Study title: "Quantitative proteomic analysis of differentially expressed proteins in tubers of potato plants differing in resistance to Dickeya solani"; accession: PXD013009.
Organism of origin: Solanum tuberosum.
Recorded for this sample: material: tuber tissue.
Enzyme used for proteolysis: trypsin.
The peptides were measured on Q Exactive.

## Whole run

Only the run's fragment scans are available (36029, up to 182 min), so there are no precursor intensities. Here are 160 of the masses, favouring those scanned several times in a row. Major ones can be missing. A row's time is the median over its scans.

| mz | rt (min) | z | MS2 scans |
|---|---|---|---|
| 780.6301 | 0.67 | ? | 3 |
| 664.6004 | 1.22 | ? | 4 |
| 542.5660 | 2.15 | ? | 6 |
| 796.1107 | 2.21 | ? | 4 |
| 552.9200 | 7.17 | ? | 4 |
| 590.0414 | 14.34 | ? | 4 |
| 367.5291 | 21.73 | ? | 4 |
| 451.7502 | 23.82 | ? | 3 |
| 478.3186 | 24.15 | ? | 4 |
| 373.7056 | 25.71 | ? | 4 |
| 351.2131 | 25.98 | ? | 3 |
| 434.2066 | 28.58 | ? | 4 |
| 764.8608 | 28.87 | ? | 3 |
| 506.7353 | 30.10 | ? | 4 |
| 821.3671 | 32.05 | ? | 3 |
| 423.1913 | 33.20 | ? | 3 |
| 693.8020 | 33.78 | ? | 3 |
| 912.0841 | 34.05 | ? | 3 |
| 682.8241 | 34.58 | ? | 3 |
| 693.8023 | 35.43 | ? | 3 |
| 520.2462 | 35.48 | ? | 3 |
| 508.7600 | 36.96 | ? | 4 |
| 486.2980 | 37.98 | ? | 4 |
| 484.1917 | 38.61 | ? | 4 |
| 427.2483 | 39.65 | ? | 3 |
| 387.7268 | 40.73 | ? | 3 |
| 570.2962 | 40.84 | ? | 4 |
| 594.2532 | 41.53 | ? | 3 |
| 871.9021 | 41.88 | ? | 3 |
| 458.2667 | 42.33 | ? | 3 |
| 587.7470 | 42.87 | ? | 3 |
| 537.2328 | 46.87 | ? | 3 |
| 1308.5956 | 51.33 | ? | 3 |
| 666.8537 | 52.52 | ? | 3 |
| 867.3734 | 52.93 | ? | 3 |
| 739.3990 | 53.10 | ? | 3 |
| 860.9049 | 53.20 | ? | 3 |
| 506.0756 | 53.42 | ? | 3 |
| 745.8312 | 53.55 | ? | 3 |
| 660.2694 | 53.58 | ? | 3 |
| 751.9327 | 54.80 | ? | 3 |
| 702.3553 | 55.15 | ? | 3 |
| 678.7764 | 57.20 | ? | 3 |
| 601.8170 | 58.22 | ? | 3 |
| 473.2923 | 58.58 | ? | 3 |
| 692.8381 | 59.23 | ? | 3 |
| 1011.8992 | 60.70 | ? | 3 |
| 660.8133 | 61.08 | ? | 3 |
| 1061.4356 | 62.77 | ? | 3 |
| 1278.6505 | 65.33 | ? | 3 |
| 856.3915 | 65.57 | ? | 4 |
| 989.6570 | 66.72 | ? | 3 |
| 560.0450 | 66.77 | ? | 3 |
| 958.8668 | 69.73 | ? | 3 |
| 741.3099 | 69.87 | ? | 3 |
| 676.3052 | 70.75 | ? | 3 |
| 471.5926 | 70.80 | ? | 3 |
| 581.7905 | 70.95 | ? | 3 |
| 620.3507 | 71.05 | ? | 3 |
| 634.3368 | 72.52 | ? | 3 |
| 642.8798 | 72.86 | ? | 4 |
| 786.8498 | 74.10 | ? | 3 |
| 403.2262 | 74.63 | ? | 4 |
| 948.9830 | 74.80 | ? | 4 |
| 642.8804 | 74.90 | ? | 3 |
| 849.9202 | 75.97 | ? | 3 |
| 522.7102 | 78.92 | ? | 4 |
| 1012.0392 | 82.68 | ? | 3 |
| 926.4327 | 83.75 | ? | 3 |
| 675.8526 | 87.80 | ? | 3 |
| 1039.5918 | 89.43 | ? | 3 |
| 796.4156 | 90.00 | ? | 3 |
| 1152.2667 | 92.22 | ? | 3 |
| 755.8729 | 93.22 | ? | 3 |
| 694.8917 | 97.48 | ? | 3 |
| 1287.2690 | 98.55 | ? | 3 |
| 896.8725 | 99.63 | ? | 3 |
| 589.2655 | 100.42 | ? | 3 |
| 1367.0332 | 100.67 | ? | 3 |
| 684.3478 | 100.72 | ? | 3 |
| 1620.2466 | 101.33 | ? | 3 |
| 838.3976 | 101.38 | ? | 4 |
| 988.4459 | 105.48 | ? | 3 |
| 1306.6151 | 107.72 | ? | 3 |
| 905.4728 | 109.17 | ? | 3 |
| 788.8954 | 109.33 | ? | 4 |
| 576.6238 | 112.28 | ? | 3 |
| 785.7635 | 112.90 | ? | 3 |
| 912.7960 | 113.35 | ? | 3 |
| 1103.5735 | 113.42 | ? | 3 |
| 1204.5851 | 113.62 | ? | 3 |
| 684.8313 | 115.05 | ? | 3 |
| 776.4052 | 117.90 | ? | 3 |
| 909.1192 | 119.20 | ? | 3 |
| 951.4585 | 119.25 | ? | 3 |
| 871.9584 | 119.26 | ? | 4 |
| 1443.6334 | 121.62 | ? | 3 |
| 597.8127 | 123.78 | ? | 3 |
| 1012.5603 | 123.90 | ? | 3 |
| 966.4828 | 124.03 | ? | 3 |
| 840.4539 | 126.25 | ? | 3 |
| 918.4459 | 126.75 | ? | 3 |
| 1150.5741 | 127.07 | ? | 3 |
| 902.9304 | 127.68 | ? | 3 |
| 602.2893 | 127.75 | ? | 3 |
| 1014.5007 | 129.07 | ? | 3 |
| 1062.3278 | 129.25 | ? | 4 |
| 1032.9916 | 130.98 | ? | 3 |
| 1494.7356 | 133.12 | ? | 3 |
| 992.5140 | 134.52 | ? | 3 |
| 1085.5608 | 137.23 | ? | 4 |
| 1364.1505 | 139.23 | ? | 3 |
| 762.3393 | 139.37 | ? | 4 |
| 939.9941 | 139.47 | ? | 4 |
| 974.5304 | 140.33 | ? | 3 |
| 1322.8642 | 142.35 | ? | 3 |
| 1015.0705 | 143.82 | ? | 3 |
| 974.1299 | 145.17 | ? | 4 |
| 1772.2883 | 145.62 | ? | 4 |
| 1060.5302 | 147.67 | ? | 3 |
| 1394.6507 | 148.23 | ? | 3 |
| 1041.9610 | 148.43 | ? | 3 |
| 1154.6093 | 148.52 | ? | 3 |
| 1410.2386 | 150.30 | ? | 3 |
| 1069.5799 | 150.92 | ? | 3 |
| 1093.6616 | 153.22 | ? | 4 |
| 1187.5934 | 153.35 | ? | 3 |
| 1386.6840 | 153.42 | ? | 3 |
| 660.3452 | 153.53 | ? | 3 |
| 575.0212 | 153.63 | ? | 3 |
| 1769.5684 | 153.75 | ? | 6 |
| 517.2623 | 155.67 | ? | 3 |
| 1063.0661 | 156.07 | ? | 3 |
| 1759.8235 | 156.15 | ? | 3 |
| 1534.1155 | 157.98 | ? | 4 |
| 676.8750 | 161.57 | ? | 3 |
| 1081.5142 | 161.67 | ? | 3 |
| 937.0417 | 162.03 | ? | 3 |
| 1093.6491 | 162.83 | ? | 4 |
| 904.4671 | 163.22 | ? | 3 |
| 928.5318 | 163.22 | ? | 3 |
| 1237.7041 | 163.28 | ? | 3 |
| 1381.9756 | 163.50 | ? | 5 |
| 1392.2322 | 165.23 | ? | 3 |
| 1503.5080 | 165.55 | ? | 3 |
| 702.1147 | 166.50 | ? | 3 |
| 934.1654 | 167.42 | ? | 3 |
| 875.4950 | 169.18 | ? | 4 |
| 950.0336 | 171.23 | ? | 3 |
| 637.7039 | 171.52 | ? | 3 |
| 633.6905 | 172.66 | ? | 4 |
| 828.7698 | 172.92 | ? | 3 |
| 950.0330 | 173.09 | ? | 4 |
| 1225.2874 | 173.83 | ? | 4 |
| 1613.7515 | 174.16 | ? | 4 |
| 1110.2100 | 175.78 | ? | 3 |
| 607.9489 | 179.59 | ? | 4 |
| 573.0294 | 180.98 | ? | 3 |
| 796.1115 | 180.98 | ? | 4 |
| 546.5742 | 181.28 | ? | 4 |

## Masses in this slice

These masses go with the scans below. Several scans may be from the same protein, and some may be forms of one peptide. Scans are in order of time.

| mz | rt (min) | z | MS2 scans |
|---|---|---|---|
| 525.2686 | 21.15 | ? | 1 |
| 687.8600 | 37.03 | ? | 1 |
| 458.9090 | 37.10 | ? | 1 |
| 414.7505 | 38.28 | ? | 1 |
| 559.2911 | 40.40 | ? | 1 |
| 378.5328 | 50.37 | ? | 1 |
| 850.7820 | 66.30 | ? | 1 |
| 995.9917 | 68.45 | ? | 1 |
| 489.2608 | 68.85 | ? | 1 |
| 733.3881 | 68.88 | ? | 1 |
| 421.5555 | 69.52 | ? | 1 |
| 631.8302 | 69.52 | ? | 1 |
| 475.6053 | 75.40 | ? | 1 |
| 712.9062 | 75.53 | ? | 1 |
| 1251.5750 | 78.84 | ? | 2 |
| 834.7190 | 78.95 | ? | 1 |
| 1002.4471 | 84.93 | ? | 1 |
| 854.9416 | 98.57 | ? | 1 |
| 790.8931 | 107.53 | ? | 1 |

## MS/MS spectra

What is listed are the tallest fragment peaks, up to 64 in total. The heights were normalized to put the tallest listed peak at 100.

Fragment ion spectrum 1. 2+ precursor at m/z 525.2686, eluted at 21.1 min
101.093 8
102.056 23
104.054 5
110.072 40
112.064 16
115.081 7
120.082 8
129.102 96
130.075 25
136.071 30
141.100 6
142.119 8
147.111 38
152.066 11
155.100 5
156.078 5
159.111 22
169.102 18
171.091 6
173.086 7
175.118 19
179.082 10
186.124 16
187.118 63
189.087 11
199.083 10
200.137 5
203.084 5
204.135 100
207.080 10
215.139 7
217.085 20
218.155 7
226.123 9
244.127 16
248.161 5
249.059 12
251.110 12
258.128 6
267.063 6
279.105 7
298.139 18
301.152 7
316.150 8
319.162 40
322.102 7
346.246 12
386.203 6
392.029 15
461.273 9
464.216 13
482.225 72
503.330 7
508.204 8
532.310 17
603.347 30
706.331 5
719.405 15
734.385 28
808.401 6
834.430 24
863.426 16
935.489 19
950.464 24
Call: VSEMAADKAK
Probability correct: 99%
Interpreted peaks: imm E = 102.056 | imm M = 104.054 | y1-H2O = 129.102 | y1 = 147.111 | a2 = 159.111 | b3-H2O = 298.139 | b3 = 316.150 | y3 = 346.246 | y4 = 461.273 | y5 = 532.310 | y6 = 603.347 | y7 = 734.385 | y8 = 863.426 | y9 = 950.464

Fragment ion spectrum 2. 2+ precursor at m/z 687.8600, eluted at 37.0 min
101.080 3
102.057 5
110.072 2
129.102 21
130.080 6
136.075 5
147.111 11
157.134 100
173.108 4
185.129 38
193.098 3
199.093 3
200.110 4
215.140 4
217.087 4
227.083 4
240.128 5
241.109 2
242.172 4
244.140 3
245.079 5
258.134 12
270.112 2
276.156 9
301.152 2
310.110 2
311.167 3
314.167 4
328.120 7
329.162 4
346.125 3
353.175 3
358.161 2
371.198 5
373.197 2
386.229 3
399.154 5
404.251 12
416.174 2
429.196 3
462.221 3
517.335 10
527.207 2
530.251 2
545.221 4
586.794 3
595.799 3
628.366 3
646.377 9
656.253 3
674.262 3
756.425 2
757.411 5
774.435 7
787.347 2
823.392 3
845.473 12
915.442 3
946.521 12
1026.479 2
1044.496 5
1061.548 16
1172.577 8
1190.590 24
Call: AIEDTAQELKEK
Probability correct: 99%
Interpreted peaks: y1-H2O = 129.102 | y1 = 147.111 | a2 = 157.134 | b2 = 185.129 | internal ED = 245.079 | y2 = 276.156 | internal TAQ = 301.152 | internal EDT = 346.125 | internal IED = 358.161 | y3 = 404.251 | b4 = 429.196 | y4 = 517.335 | b5 = 530.251 | y10-H2O^2+ = 586.794 | y10^2+ = 595.799 | y5-H2O = 628.366 | y5 = 646.377 | y6-H2O = 756.425 | y6-NH3 = 757.411 | y6 = 774.435 | y7 = 845.473 | y8 = 946.521 | y9 = 1061.548 | y10-H2O = 1172.577 | y10 = 1190.590

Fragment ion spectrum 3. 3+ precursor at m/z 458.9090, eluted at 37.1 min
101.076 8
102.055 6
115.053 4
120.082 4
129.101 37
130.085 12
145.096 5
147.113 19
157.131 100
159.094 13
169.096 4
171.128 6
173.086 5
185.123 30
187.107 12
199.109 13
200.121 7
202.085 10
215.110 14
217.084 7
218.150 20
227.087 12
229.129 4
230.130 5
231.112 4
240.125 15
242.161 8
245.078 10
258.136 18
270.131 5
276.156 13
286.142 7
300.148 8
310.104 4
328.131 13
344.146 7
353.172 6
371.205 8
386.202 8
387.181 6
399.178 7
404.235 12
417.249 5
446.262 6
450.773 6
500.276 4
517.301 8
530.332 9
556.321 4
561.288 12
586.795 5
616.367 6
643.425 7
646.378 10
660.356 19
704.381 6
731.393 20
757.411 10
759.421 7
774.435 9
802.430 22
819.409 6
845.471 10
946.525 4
Same neutral mass as scan 2, at another charge and at about the same time. Recurring here: scan 2's y1, y2, y5, y6, y7 and y8.
Call: AIEDTAQELKEK
Probability correct: 99%
Interpreted peaks: imm E = 102.055 | y1-H2O = 129.101 | y1-NH3 = 130.085 | y1 = 147.113 | a2 = 157.131 | y2 = 276.156 | y10-H2O^2+ = 586.795 | y5 = 646.378 | y6-NH3 = 757.411 | y6 = 774.435 | y7 = 845.471 | y8 = 946.525

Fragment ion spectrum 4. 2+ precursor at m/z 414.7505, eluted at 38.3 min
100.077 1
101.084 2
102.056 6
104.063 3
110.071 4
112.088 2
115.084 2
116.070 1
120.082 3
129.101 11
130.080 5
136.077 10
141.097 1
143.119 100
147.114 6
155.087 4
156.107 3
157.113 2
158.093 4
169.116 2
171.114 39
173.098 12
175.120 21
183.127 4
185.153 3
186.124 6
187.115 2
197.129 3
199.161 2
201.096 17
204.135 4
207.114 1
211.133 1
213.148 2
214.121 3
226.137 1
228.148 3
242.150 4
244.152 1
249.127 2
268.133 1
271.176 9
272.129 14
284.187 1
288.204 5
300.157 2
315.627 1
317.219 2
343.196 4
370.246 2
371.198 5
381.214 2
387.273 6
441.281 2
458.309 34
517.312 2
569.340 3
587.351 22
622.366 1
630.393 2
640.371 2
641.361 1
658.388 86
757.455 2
Call: IGAEGILR
Probability correct: 95%
Interpreted peaks: imm E = 102.056 | imm R-NH3 = 112.088 | a2 = 143.119 | y1-NH3 = 158.093 | b2 = 171.114 | y1 = 175.120 | b3 = 242.150 | y2-NH3 = 271.176 | y2 = 288.204 | internal EGI = 300.157 | a4 = 343.196 | b4 = 371.198 | y4-NH3 = 441.281 | y4 = 458.309 | y5-H2O = 569.340 | y5 = 587.351 | y6-H2O = 640.371 | y6-NH3 = 641.361 | y6 = 658.388

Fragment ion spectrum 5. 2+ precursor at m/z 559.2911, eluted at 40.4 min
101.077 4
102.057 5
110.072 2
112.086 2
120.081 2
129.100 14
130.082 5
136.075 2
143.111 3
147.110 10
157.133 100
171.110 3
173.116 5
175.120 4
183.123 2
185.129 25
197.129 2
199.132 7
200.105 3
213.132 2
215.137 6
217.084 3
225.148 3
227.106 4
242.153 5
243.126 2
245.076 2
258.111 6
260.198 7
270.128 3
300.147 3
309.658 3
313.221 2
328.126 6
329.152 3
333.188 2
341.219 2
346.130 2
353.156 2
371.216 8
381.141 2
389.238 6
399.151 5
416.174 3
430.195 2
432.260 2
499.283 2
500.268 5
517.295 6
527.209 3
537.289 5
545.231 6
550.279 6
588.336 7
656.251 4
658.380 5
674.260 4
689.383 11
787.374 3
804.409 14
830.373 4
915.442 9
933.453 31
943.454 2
Relative to scan 3, this peptide measures about 257.14 Da lighter. Recurring here: that scan's y1. Shifted by that mass: scan 3's y5 to 389.238 (y3 here), y6 to 517.295 (y4 here), y7 to 588.336 (y5 here), y8 to 689.383 (y6 here).
Call: AIEDTAQELK
Probability correct: 99%
Interpreted peaks: y1 = 147.110 | a2 = 157.133 | b2 = 185.129 | internal DT = 217.084 | internal ED = 245.076 | y2 = 260.198 | y3 = 389.238 | internal DTAQ = 416.174 | internal TAQE = 430.195 | y4-H2O = 499.283 | y4-NH3 = 500.268 | y4 = 517.295 | prec-H2O^2+ = 550.279 | y5 = 588.336 | y6 = 689.383 | y7-NH3 = 787.374 | y7 = 804.409 | y8-H2O = 915.442 | y8 = 933.453

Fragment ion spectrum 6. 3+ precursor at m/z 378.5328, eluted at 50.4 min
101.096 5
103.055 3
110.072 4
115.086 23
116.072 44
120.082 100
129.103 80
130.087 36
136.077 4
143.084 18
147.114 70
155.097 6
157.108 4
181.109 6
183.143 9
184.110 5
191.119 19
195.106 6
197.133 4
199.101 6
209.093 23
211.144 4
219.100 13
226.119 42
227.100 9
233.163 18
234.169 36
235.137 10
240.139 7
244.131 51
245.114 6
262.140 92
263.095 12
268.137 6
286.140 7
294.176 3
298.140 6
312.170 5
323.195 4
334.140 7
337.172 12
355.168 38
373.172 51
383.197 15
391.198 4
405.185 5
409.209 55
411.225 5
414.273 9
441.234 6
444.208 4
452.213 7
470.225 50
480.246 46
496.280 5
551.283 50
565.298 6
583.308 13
Call: DKEPLAAFDK
Probability correct: 99%
Interpreted peaks: imm F = 120.082 | y1-H2O = 129.103 | y1-NH3 = 130.087 | y1 = 147.114 | internal PL = 211.144 | b2-H2O = 226.119 | b2-NH3 = 227.100 | b2 = 244.131 | y2-NH3 = 245.114 | y2 = 262.140 | internal AFD = 334.140 | b3 = 373.172 | y3-H2O = 391.198 | y3 = 409.209 | internal EPLA = 411.225 | b4-H2O = 452.213 | b4 = 470.225 | y4 = 480.246 | y5 = 551.283 | b5-H2O = 565.298 | b5 = 583.308

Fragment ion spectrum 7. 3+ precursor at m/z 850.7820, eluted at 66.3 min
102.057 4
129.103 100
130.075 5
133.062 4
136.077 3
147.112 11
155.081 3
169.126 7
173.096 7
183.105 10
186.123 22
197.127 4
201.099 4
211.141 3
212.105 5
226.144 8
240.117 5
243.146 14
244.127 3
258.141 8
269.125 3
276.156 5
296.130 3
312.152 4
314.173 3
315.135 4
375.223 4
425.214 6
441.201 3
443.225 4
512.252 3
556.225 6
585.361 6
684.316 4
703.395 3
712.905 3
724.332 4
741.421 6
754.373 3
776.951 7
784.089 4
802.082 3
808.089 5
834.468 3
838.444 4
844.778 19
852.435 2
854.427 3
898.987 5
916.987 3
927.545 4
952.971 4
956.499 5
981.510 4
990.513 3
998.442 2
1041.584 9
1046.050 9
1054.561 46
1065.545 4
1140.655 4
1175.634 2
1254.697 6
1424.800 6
Call: EAGGKPVDEDKGLNVNWRPIVEK
Probability correct: 99%
Interpreted peaks: y1-H2O = 129.103 | y1 = 147.112 | internal GGK = 243.146 | y2 = 276.156 | y3 = 375.223 | b5-H2O = 425.214 | internal PVDE = 441.201 | b5 = 443.225 | internal PVDED = 556.225 | y5 = 585.361 | internal PVDEDK = 684.316 | y12^2+ = 712.905 | b8 = 754.373 | y13^2+ = 776.951 | y21^3+ = 784.089 | y14^2+ = 834.468 | prec-H2O^3+ = 844.778 | y15^2+ = 898.987 | y7 = 927.545 | y16^2+ = 956.499 | b10 = 998.442 | y8 = 1041.584 | y18-NH3^2+ = 1046.050 | y18^2+ = 1054.561 | y9 = 1140.655 | y21^2+ = 1175.634 | y10 = 1254.697 | y12 = 1424.800

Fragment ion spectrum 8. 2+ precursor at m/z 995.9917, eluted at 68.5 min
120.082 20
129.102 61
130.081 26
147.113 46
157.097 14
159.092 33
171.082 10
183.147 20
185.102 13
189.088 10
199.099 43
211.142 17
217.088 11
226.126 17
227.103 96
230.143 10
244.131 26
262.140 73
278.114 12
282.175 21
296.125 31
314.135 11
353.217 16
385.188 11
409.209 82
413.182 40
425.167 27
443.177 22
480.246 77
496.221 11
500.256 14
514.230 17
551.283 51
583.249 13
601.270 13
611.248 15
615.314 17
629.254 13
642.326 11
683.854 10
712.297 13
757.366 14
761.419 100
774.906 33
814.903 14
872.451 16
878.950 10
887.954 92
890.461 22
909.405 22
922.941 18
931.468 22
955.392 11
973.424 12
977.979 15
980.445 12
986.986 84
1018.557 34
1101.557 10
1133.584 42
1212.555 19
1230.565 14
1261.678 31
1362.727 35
Against scan 6, the neutral mass is about 857.39 Da heavier. Recurring here: scan 6's y1, y2, y3, y4 and y5. Moved by the same mass: scan 6's b3 to 1230.565 (b10 here).
Call: ESPEWTKDKEPLAAFDK
Probability correct: 99%
Interpreted peaks: imm F = 120.082 | y1-H2O = 129.102 | y1 = 147.113 | imm W = 159.092 | a2 = 189.088 | internal PL = 211.142 | internal PE = 227.103 | y2-H2O = 244.131 | y2 = 262.140 | b3-H2O = 296.125 | b3 = 314.135 | internal PLAA = 353.217 | y3 = 409.209 | internal PEW = 413.182 | b4-H2O = 425.167 | b4 = 443.177 | y4 = 480.246 | internal PEWT = 514.230 | y5 = 551.283 | b5-H2O = 611.248 | internal PLAAFD = 615.314 | b5 = 629.254 | internal PEWTK = 642.326 | b6-H2O = 712.297 | y7 = 761.419 | y13^2+ = 774.906 | y8-H2O = 872.451 | y15-H2O^2+ = 878.950 | y15^2+ = 887.954 | y8 = 890.461 | b16^2+ = 922.941 | y16^2+ = 931.468 | b8 = 973.424 | prec-H2O^2+ = 986.986 | y9 = 1018.557 | y10 = 1133.584 | b10-H2O = 1212.555 | b10 = 1230.565 | y11 = 1261.678 | y12 = 1362.727

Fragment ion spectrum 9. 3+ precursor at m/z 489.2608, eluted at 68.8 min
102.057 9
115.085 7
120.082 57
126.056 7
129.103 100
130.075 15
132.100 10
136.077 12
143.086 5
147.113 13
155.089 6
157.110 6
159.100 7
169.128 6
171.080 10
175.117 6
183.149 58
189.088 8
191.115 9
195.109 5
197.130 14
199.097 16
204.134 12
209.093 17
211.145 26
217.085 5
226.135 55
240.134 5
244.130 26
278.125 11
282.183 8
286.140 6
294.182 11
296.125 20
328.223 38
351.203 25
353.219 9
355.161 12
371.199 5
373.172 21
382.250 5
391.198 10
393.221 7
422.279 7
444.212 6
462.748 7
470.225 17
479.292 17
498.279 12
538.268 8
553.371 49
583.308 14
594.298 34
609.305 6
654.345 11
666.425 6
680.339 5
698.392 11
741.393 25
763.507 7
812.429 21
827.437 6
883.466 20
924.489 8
Against scan 6, this peptide measures about 332.18 Da heavier. The peaks in common include scan 6's b2, b3, b4, b5 and y1. Shifted by that mass: scan 6's y3 to 741.393 (y6 here), y4 to 812.429 (y7 here), y5 to 883.466 (y8 here).
Call: DKEPLAAFDKFGK
Probability correct: 99%
Interpreted peaks: imm F = 120.082 | y1-H2O = 129.103 | y1 = 147.113 | y2 = 204.134 | b2 = 244.130 | internal PLA = 282.183 | y3 = 351.203 | internal PLAA = 353.219 | b3-H2O = 355.161 | y6^2+ = 371.199 | b3 = 373.172 | internal FDK = 391.198 | b4 = 470.225 | y4 = 479.292 | internal FDKF = 538.268 | b5 = 583.308 | b6 = 654.345 | y6 = 741.393 | y7 = 812.429 | y8 = 883.466

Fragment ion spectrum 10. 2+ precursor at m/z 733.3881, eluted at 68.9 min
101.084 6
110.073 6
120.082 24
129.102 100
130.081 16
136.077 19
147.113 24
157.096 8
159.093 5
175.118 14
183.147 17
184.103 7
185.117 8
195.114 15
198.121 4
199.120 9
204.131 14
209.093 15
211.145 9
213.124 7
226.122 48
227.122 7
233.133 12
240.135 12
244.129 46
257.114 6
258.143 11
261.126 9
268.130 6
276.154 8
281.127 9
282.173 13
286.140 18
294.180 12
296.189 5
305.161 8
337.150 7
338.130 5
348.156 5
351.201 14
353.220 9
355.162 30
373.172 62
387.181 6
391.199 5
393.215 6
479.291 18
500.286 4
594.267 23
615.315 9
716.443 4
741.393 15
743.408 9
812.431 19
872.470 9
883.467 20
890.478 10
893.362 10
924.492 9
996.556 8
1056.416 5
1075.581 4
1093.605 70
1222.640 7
The same neutral mass as scan 9, at another charge and at about the same time. The peaks in common include scan 9's b3, y1, y2, y3, y4, y6, y7 and y8.
Call: DKEPLAAFDKFGK
Probability correct: 99%
Interpreted peaks: imm F = 120.082 | y1-H2O = 129.102 | y1 = 147.113 | y2 = 204.131 | internal PL = 211.145 | b2-H2O = 226.122 | b2-H2O M+1 = 227.122 | internal KE-H2O = 240.135 | b2 = 244.129 | internal KE = 258.143 | y3 = 351.201 | internal PLAA = 353.220 | b3-H2O = 355.162 | b3 = 373.172 | internal FDK = 391.199 | y4 = 479.291 | internal PLAAF = 500.286 | internal PLAAFD = 615.315 | y6 = 741.393 | y7 = 812.431 | y8 = 883.467 | y9 = 996.556 | y10-H2O = 1075.581 | y10 = 1093.605 | y11 = 1222.640

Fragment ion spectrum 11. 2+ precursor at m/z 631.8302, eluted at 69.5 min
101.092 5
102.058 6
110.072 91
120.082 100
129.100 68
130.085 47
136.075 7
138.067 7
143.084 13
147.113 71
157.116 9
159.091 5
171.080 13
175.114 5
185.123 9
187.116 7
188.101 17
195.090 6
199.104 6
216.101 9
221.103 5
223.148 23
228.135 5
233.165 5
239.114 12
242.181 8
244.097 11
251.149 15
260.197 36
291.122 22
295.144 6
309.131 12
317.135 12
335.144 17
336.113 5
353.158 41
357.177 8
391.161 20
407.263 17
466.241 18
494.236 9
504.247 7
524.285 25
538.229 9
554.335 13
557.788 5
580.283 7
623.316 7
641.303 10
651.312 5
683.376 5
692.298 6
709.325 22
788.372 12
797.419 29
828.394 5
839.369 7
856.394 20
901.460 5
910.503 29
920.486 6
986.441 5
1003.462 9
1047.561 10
Call: NTHINEFFLK
Probability correct: 99%
Interpreted peaks: imm H = 110.072 | imm F = 120.082 | y1-NH3 = 130.085 | y1 = 147.113 | a2 = 188.101 | b2 = 216.101 | internal TH-H2O = 221.103 | internal IN = 228.135 | internal TH = 239.114 | internal HI = 251.149 | y2 = 260.197 | internal FF = 295.144 | b3-H2O = 335.144 | b3 = 353.158 | internal INE = 357.177 | internal NEF = 391.161 | y3 = 407.263 | b4 = 466.241 | internal HINE = 494.236 | internal INEF = 504.247 | y8^2+ = 524.285 | internal NEFF = 538.229 | y4 = 554.335 | b5 = 580.283 | prec-NH3^2+ = 623.316 | y5 = 683.376 | b6-NH3 = 692.298 | b6 = 709.325 | y6 = 797.419 | a7 = 828.394 | b7-NH3 = 839.369 | b7 = 856.394 | y7 = 910.503 | b8-NH3 = 986.441 | b8 = 1003.462 | y8 = 1047.561

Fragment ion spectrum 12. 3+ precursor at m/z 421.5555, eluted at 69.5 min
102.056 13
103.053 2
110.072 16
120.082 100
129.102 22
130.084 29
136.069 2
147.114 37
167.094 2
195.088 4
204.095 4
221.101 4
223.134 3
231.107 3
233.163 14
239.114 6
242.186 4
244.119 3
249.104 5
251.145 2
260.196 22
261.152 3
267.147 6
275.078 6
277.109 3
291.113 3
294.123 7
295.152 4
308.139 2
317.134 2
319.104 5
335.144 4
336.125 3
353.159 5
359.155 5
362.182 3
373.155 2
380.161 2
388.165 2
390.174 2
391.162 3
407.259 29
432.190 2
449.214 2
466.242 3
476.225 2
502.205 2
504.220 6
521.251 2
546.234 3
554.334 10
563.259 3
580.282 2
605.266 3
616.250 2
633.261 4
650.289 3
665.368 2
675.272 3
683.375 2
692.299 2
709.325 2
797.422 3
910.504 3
Same neutral mass as scan 11, at another charge and at about the same time. Recurring here: scan 11's b6, y1, y2, y3, y4, y5, y6 and y7.
Call: NTHINEFFLK
Probability correct: 99%
Interpreted peaks: imm E = 102.056 | imm H = 110.072 | imm F = 120.082 | y1-H2O = 129.102 | y1-NH3 = 130.084 | y1 = 147.114 | internal TH-H2O = 221.101 | internal TH = 239.114 | y2-H2O = 242.186 | y2 = 260.196 | b3-H2O = 335.144 | b3-NH3 = 336.125 | b3 = 353.159 | internal NEF = 391.162 | y3 = 407.259 | b4-NH3 = 449.214 | b4 = 466.242 | y4 = 554.334 | b5-NH3 = 563.259 | b5 = 580.282 | y5-H2O = 665.368 | y5 = 683.375 | b6-NH3 = 692.299 | b6 = 709.325 | y6 = 797.422 | y7 = 910.504

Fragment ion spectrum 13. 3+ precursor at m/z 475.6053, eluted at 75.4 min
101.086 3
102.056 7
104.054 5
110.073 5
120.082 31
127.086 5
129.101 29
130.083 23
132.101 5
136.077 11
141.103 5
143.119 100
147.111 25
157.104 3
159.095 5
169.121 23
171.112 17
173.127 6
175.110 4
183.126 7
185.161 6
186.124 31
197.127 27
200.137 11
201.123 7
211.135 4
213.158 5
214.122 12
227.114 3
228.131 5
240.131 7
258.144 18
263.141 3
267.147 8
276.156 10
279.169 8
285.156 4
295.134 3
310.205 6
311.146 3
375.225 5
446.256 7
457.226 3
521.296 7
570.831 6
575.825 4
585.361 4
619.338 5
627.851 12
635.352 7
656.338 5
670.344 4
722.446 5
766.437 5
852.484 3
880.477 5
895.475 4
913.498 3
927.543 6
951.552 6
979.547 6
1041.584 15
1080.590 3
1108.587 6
Against scan 7, this peptide measures about 1125.53 Da lighter. The peaks in common include scan 7's y1, y2, y3, y5, y7 and y8.
Call: GLNVNWRPIVEK
Probability correct: 99%
Interpreted peaks: imm E = 102.056 | a2 = 143.119 | y1 = 147.111 | b2 = 171.112 | y2-H2O = 258.144 | b3-H2O = 267.147 | y2 = 276.156 | b3 = 285.156 | y3 = 375.225 | y8^2+ = 521.296 | y9^2+ = 570.831 | y5 = 585.361 | y10-NH3^2+ = 619.338 | y10^2+ = 627.851 | y7 = 927.543 | y8 = 1041.584

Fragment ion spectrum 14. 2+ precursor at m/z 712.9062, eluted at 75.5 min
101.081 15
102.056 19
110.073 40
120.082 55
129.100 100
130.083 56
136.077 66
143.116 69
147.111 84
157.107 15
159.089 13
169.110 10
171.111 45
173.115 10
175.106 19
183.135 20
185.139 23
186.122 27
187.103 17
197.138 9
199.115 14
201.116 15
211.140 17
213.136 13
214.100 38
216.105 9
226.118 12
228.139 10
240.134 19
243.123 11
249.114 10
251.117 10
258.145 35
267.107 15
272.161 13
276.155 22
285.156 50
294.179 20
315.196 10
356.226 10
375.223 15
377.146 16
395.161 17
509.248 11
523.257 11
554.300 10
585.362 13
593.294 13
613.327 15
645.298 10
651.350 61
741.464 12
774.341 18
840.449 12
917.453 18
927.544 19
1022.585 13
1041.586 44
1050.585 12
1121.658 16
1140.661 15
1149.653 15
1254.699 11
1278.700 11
The same neutral mass as scan 13, in a different charge state and at about the same time. Recurring here: that scan's b2, b3, y1, y2, y3, y5, y7 and y8.
Call: GLNVNWRPIVEK
Probability correct: 99%
Interpreted peaks: imm E = 102.056 | a2 = 143.116 | y1 = 147.111 | imm W = 159.089 | b2 = 171.111 | y2-H2O = 258.145 | y2 = 276.155 | b3 = 285.156 | y3 = 375.223 | y5 = 585.362 | y6 = 741.464 | b7 = 840.449 | y7 = 927.544 | a9 = 1022.585 | y8 = 1041.586 | b9 = 1050.585 | a10 = 1121.658 | y9 = 1140.661 | b10 = 1149.653 | y10 = 1254.699 | b11 = 1278.700

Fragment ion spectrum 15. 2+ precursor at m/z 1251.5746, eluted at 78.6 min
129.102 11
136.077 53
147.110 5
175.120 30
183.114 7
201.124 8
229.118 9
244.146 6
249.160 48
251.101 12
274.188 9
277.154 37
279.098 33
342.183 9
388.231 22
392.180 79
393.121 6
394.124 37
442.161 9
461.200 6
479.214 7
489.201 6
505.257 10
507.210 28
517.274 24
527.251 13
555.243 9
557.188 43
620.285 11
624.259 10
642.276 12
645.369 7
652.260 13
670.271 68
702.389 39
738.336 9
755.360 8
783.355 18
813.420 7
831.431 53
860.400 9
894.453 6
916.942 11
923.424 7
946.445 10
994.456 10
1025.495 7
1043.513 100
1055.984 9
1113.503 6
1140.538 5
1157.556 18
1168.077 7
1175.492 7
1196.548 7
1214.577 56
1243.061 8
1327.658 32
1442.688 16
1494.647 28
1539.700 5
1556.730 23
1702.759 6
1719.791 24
Call: IYDYDIYNDLGNPDEGKENVR
Probability correct: 99%
Interpreted peaks: imm Y = 136.077 | y1 = 175.120 | internal DI-CO = 201.124 | internal DI = 229.118 | a2 = 249.160 | internal YD-CO = 251.101 | y2 = 274.188 | b2 = 277.154 | internal YD = 279.098 | y3 = 388.231 | b3 = 392.180 | internal DYD = 394.124 | internal YDY = 442.161 | internal DYDI = 507.210 | y4 = 517.274 | a4 = 527.251 | b4 = 555.243 | internal YDYD = 557.188 | a5 = 642.276 | y5 = 645.369 | b5-H2O = 652.260 | b5 = 670.271 | y6 = 702.389 | a6 = 755.360 | b6 = 783.355 | y7-H2O = 813.420 | y7 = 831.431 | y15^2+ = 860.400 | y16^2+ = 916.942 | y9-H2O = 1025.495 | y9 = 1043.513 | y18^2+ = 1055.984 | y19^2+ = 1113.503 | y10-NH3 = 1140.538 | y10 = 1157.556 | b9 = 1175.492 | y11 = 1214.577 | prec-NH3^2+ = 1243.061 | y12 = 1327.658 | y13 = 1442.688 | y14-NH3 = 1539.700 | y14 = 1556.730 | y15-NH3 = 1702.759 | y15 = 1719.791

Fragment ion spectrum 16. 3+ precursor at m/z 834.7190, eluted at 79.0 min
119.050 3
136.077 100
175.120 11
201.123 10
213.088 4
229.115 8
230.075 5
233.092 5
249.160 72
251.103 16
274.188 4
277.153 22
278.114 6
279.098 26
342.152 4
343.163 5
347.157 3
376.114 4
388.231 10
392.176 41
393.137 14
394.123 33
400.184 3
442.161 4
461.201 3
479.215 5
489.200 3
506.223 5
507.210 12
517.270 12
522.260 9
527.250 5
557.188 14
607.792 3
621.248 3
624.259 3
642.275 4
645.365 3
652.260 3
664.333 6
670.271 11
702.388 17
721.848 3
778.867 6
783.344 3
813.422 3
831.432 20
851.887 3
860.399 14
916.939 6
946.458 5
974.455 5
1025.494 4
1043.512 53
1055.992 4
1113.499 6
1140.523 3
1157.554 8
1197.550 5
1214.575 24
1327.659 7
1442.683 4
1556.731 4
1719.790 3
The same neutral mass as scan 15, at another charge and at about the same time. The peaks in common include that scan's y12, y13, y14, y15, y15^2+, y16^2+, y18^2+ and y19^2+.
Call: IYDYDIYNDLGNPDEGKENVR
Probability correct: 99%
Interpreted peaks: imm Y = 136.077 | y1 = 175.120 | internal PD = 213.088 | internal ND = 230.075 | a2 = 249.160 | internal YD-CO = 251.103 | y2 = 274.188 | b2 = 277.153 | internal YN = 278.114 | internal YD = 279.098 | internal NDL = 343.163 | y3 = 388.231 | internal DYD = 394.123 | internal NDLG = 400.184 | internal YDY = 442.161 | internal DIYN = 506.223 | internal DYDI = 507.210 | y4 = 517.270 | y9^2+ = 522.260 | internal YDYD = 557.188 | y11^2+ = 607.792 | a5 = 642.275 | y5 = 645.365 | b5-H2O = 652.260 | y12^2+ = 664.333 | b5 = 670.271 | y6 = 702.388 | y13^2+ = 721.848 | y14^2+ = 778.867 | y7-H2O = 813.422 | y7 = 831.432 | y15-NH3^2+ = 851.887 | y15^2+ = 860.399 | y16^2+ = 916.939 | y8 = 946.458 | y17^2+ = 974.455 | y9-H2O = 1025.494 | y9 = 1043.512 | y18^2+ = 1055.992 | y19^2+ = 1113.499 | y10-NH3 = 1140.523 | y10 = 1157.554 | y11-NH3 = 1197.550 | y11 = 1214.575 | y12 = 1327.659 | y13 = 1442.683 | y14 = 1556.731 | y15 = 1719.790

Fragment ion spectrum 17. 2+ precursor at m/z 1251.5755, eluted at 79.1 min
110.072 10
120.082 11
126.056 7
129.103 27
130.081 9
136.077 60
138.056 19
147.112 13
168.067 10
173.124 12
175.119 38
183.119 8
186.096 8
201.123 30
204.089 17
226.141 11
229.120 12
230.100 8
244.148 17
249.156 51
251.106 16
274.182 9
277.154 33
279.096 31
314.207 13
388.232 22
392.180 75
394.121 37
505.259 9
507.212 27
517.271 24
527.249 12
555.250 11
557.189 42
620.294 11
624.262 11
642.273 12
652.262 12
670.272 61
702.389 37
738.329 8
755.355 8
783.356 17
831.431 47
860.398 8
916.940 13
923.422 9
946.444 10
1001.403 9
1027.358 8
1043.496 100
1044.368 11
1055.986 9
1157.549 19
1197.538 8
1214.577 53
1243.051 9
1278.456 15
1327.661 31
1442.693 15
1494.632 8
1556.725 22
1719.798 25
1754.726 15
The same neutral mass as scan 16, in a different charge state and at about the same time. The peaks in common include scan 16's y11, y12, y13, y14, y15, y15^2+, y16^2+ and y18^2+.
Call: IYDYDIYNDLGNPDEGKENVR
Probability correct: 99%
Interpreted peaks: imm Y = 136.077 | y1 = 175.119 | internal DI-CO = 201.123 | internal DI = 229.120 | a2 = 249.156 | y2 = 274.182 | b2 = 277.154 | internal YD = 279.096 | y3 = 388.232 | b3 = 392.180 | internal DYD = 394.121 | internal DYDI = 507.212 | y4 = 517.271 | a4 = 527.249 | b4 = 555.250 | internal YDYD = 557.189 | a5 = 642.273 | b5-H2O = 652.262 | b5 = 670.272 | y6 = 702.389 | a6 = 755.355 | b6 = 783.356 | y7 = 831.431 | y15^2+ = 860.398 | y16^2+ = 916.940 | y8 = 946.444 | y9 = 1043.496 | y18^2+ = 1055.986 | y10 = 1157.549 | y11-NH3 = 1197.538 | y11 = 1214.577 | prec-NH3^2+ = 1243.051 | y12 = 1327.661 | y13 = 1442.693 | y14 = 1556.725 | y15 = 1719.798

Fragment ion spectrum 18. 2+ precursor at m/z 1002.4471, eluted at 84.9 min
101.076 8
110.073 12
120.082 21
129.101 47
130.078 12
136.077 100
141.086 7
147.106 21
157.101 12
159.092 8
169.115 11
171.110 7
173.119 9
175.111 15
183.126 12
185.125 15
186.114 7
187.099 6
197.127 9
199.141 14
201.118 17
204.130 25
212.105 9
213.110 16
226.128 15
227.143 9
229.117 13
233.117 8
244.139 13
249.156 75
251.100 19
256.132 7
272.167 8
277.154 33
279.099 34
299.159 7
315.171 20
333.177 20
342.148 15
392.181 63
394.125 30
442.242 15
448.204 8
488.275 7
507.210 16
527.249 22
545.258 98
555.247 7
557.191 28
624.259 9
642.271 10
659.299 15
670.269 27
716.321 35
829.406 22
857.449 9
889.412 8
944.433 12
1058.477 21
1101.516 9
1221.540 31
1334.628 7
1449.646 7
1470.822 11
Against scan 15, this peptide measures about 498.25 Da lighter. Recurring here: scan 15's b2, b3, b4 and b5. Moved by the same mass: that scan's y7 to 333.177 (y3 here), y9 to 545.258 (y5 here), y10 to 659.299 (y6 here), y11 to 716.321 (y7 here), y12 to 829.406 (y8 here).
Call: IYDYDIYNDLGNPDEGK
Probability correct: 99%
Interpreted peaks: y1-H2O = 129.101 | imm Y = 136.077 | internal NP = 212.105 | internal DI = 229.117 | b2 = 277.154 | internal YD = 279.099 | y3-H2O = 315.171 | y3 = 333.177 | b3 = 392.181 | internal DYD = 394.125 | y4 = 448.204 | internal DYDI = 507.210 | y5-H2O = 527.249 | y5 = 545.258 | b4 = 555.247 | internal YDYD = 557.191 | y6-NH3 = 642.271 | y6 = 659.299 | b5 = 670.269 | y7 = 716.321 | y8 = 829.406 | y9 = 944.433 | y10 = 1058.477 | y11 = 1221.540 | y12 = 1334.628 | y13 = 1449.646

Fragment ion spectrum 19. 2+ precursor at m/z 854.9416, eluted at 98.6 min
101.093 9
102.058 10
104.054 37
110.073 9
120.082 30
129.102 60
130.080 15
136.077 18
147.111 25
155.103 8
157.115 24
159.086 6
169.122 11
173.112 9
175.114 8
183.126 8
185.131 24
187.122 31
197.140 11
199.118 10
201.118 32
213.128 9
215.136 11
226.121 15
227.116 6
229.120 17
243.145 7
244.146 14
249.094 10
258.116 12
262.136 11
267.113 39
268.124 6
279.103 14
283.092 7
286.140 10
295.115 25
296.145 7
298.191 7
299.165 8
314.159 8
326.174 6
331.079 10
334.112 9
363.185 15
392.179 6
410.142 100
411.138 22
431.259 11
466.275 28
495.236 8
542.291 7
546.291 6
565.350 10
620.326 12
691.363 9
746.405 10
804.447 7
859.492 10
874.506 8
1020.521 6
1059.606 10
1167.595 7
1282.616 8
Call: KNALDFTDLAGSLTDK
Probability correct: 99%
Interpreted peaks: imm F = 120.082 | y1-H2O = 129.102 | y1 = 147.111 | b2-NH3 = 226.121 | b2 = 243.145 | y2 = 262.136 | y3 = 363.185 | b5 = 542.291 | y6 = 620.326 | y7 = 691.363 | y8 = 804.447 | y10 = 1020.521 | y11 = 1167.595 | y12 = 1282.616

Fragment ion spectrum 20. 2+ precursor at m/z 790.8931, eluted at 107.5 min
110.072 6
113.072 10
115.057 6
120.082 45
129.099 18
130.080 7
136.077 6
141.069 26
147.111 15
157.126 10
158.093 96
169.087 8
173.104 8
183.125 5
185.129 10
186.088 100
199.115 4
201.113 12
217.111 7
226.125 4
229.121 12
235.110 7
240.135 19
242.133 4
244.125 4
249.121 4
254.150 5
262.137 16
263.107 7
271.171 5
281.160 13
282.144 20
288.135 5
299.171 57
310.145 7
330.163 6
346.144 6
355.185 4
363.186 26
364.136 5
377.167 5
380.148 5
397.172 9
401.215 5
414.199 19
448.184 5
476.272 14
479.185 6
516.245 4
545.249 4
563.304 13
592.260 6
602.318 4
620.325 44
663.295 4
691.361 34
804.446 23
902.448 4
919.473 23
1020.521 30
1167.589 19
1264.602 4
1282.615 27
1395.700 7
Against scan 19, this peptide measures about 128.10 Da lighter. Shared peaks include that scan's y2, y3, y6, y7, y8, y10, y11 and y12. Moved by the same mass: scan 19's b5 to 414.199 (b4 here).
Call: NALDFTDLAGSLTDK
Probability correct: 99%
Interpreted peaks: imm F = 120.082 | y1 = 147.111 | a2 = 158.093 | internal AL = 185.129 | b2 = 186.088 | internal FT = 249.121 | y2 = 262.137 | b3-H2O = 281.160 | b3-NH3 = 282.144 | b3 = 299.171 | y3 = 363.186 | b4-NH3 = 397.172 | b4 = 414.199 | y4 = 476.272 | y5 = 563.304 | y6-H2O = 602.318 | y6 = 620.325 | y7 = 691.361 | y8 = 804.446 | y9-NH3 = 902.448 | y9 = 919.473 | y10 = 1020.521 | y11 = 1167.589 | y12-H2O = 1264.602 | y12 = 1282.615 | y13 = 1395.700

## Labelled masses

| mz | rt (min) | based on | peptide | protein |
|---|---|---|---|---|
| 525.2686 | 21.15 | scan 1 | VSEMAADKAK | Uncharacterized protein (A0ABQ7VPX5) |
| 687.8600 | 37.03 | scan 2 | AIEDTAQELKEK | Uncharacterized protein (A0ABQ7VPX5) |
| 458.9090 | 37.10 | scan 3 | AIEDTAQELKEK | Uncharacterized protein (A0ABQ7VPX5) |
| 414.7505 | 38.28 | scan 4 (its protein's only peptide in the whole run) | IGAEGILR | Retrotransposon protein, unclassified (M1DB34) (rests on one peptide) |
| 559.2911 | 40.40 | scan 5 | AIEDTAQELK | Uncharacterized protein (A0ABQ7VPX5) |
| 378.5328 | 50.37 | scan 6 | DKEPLAAFDK | LOX1.2 (or a close relative) |
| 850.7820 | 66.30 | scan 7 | EAGGKPVDEDKGLNVNWRPIVEK | Uncharacterized protein (A0ABQ7VPX5) |
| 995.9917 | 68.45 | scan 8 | ESPEWTKDKEPLAAFDK | LOX1.2 (or a close relative) |
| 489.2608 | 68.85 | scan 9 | DKEPLAAFDKFGK | LOX1.2 (or a close relative) |
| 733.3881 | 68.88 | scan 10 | DKEPLAAFDKFGK | LOX1.2 (or a close relative) |
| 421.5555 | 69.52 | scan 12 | NTHINEFFLK | LOX1.2 (or a close relative) |
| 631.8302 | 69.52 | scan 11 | NTHINEFFLK | LOX1.2 (or a close relative) |
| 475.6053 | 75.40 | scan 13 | GLNVNWRPIVEK | Uncharacterized protein (A0ABQ7VPX5) |
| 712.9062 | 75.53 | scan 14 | GLNVNWRPIVEK | Uncharacterized protein (A0ABQ7VPX5) |
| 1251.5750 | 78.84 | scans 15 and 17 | IYDYDIYNDLGNPDEGKENVR | LOX1.2 |
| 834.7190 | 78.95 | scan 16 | IYDYDIYNDLGNPDEGKENVR | LOX1.2 |
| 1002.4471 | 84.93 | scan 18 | IYDYDIYNDLGNPDEGK | LOX1.2 |
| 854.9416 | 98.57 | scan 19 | KNALDFTDLAGSLTDK | LOX1.2 (or a close relative) |
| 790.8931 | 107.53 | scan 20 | NALDFTDLAGSLTDK | LOX1.2 (or a close relative) |

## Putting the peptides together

- Scans 1, 2, 3, 5, 7, 13 and 14: 5 peptides of Uncharacterized protein (KY290_014542, A0ABQ7VPX5). These scans cover residues 58-67, 83-94 and 119-141 of its 146 residues.
- Scans 6, 8, 9, 10, 11, 12, 15, 16, 17, 18, 19 and 20: 8 peptides of Linoleate 9S-lipoxygenase 2 (LOX1.2, O24379). These scans cover residues 28-43, 116-125, 198-218 and 791-810 of its 861 residues. 6 of the peptides could also come from a close relative.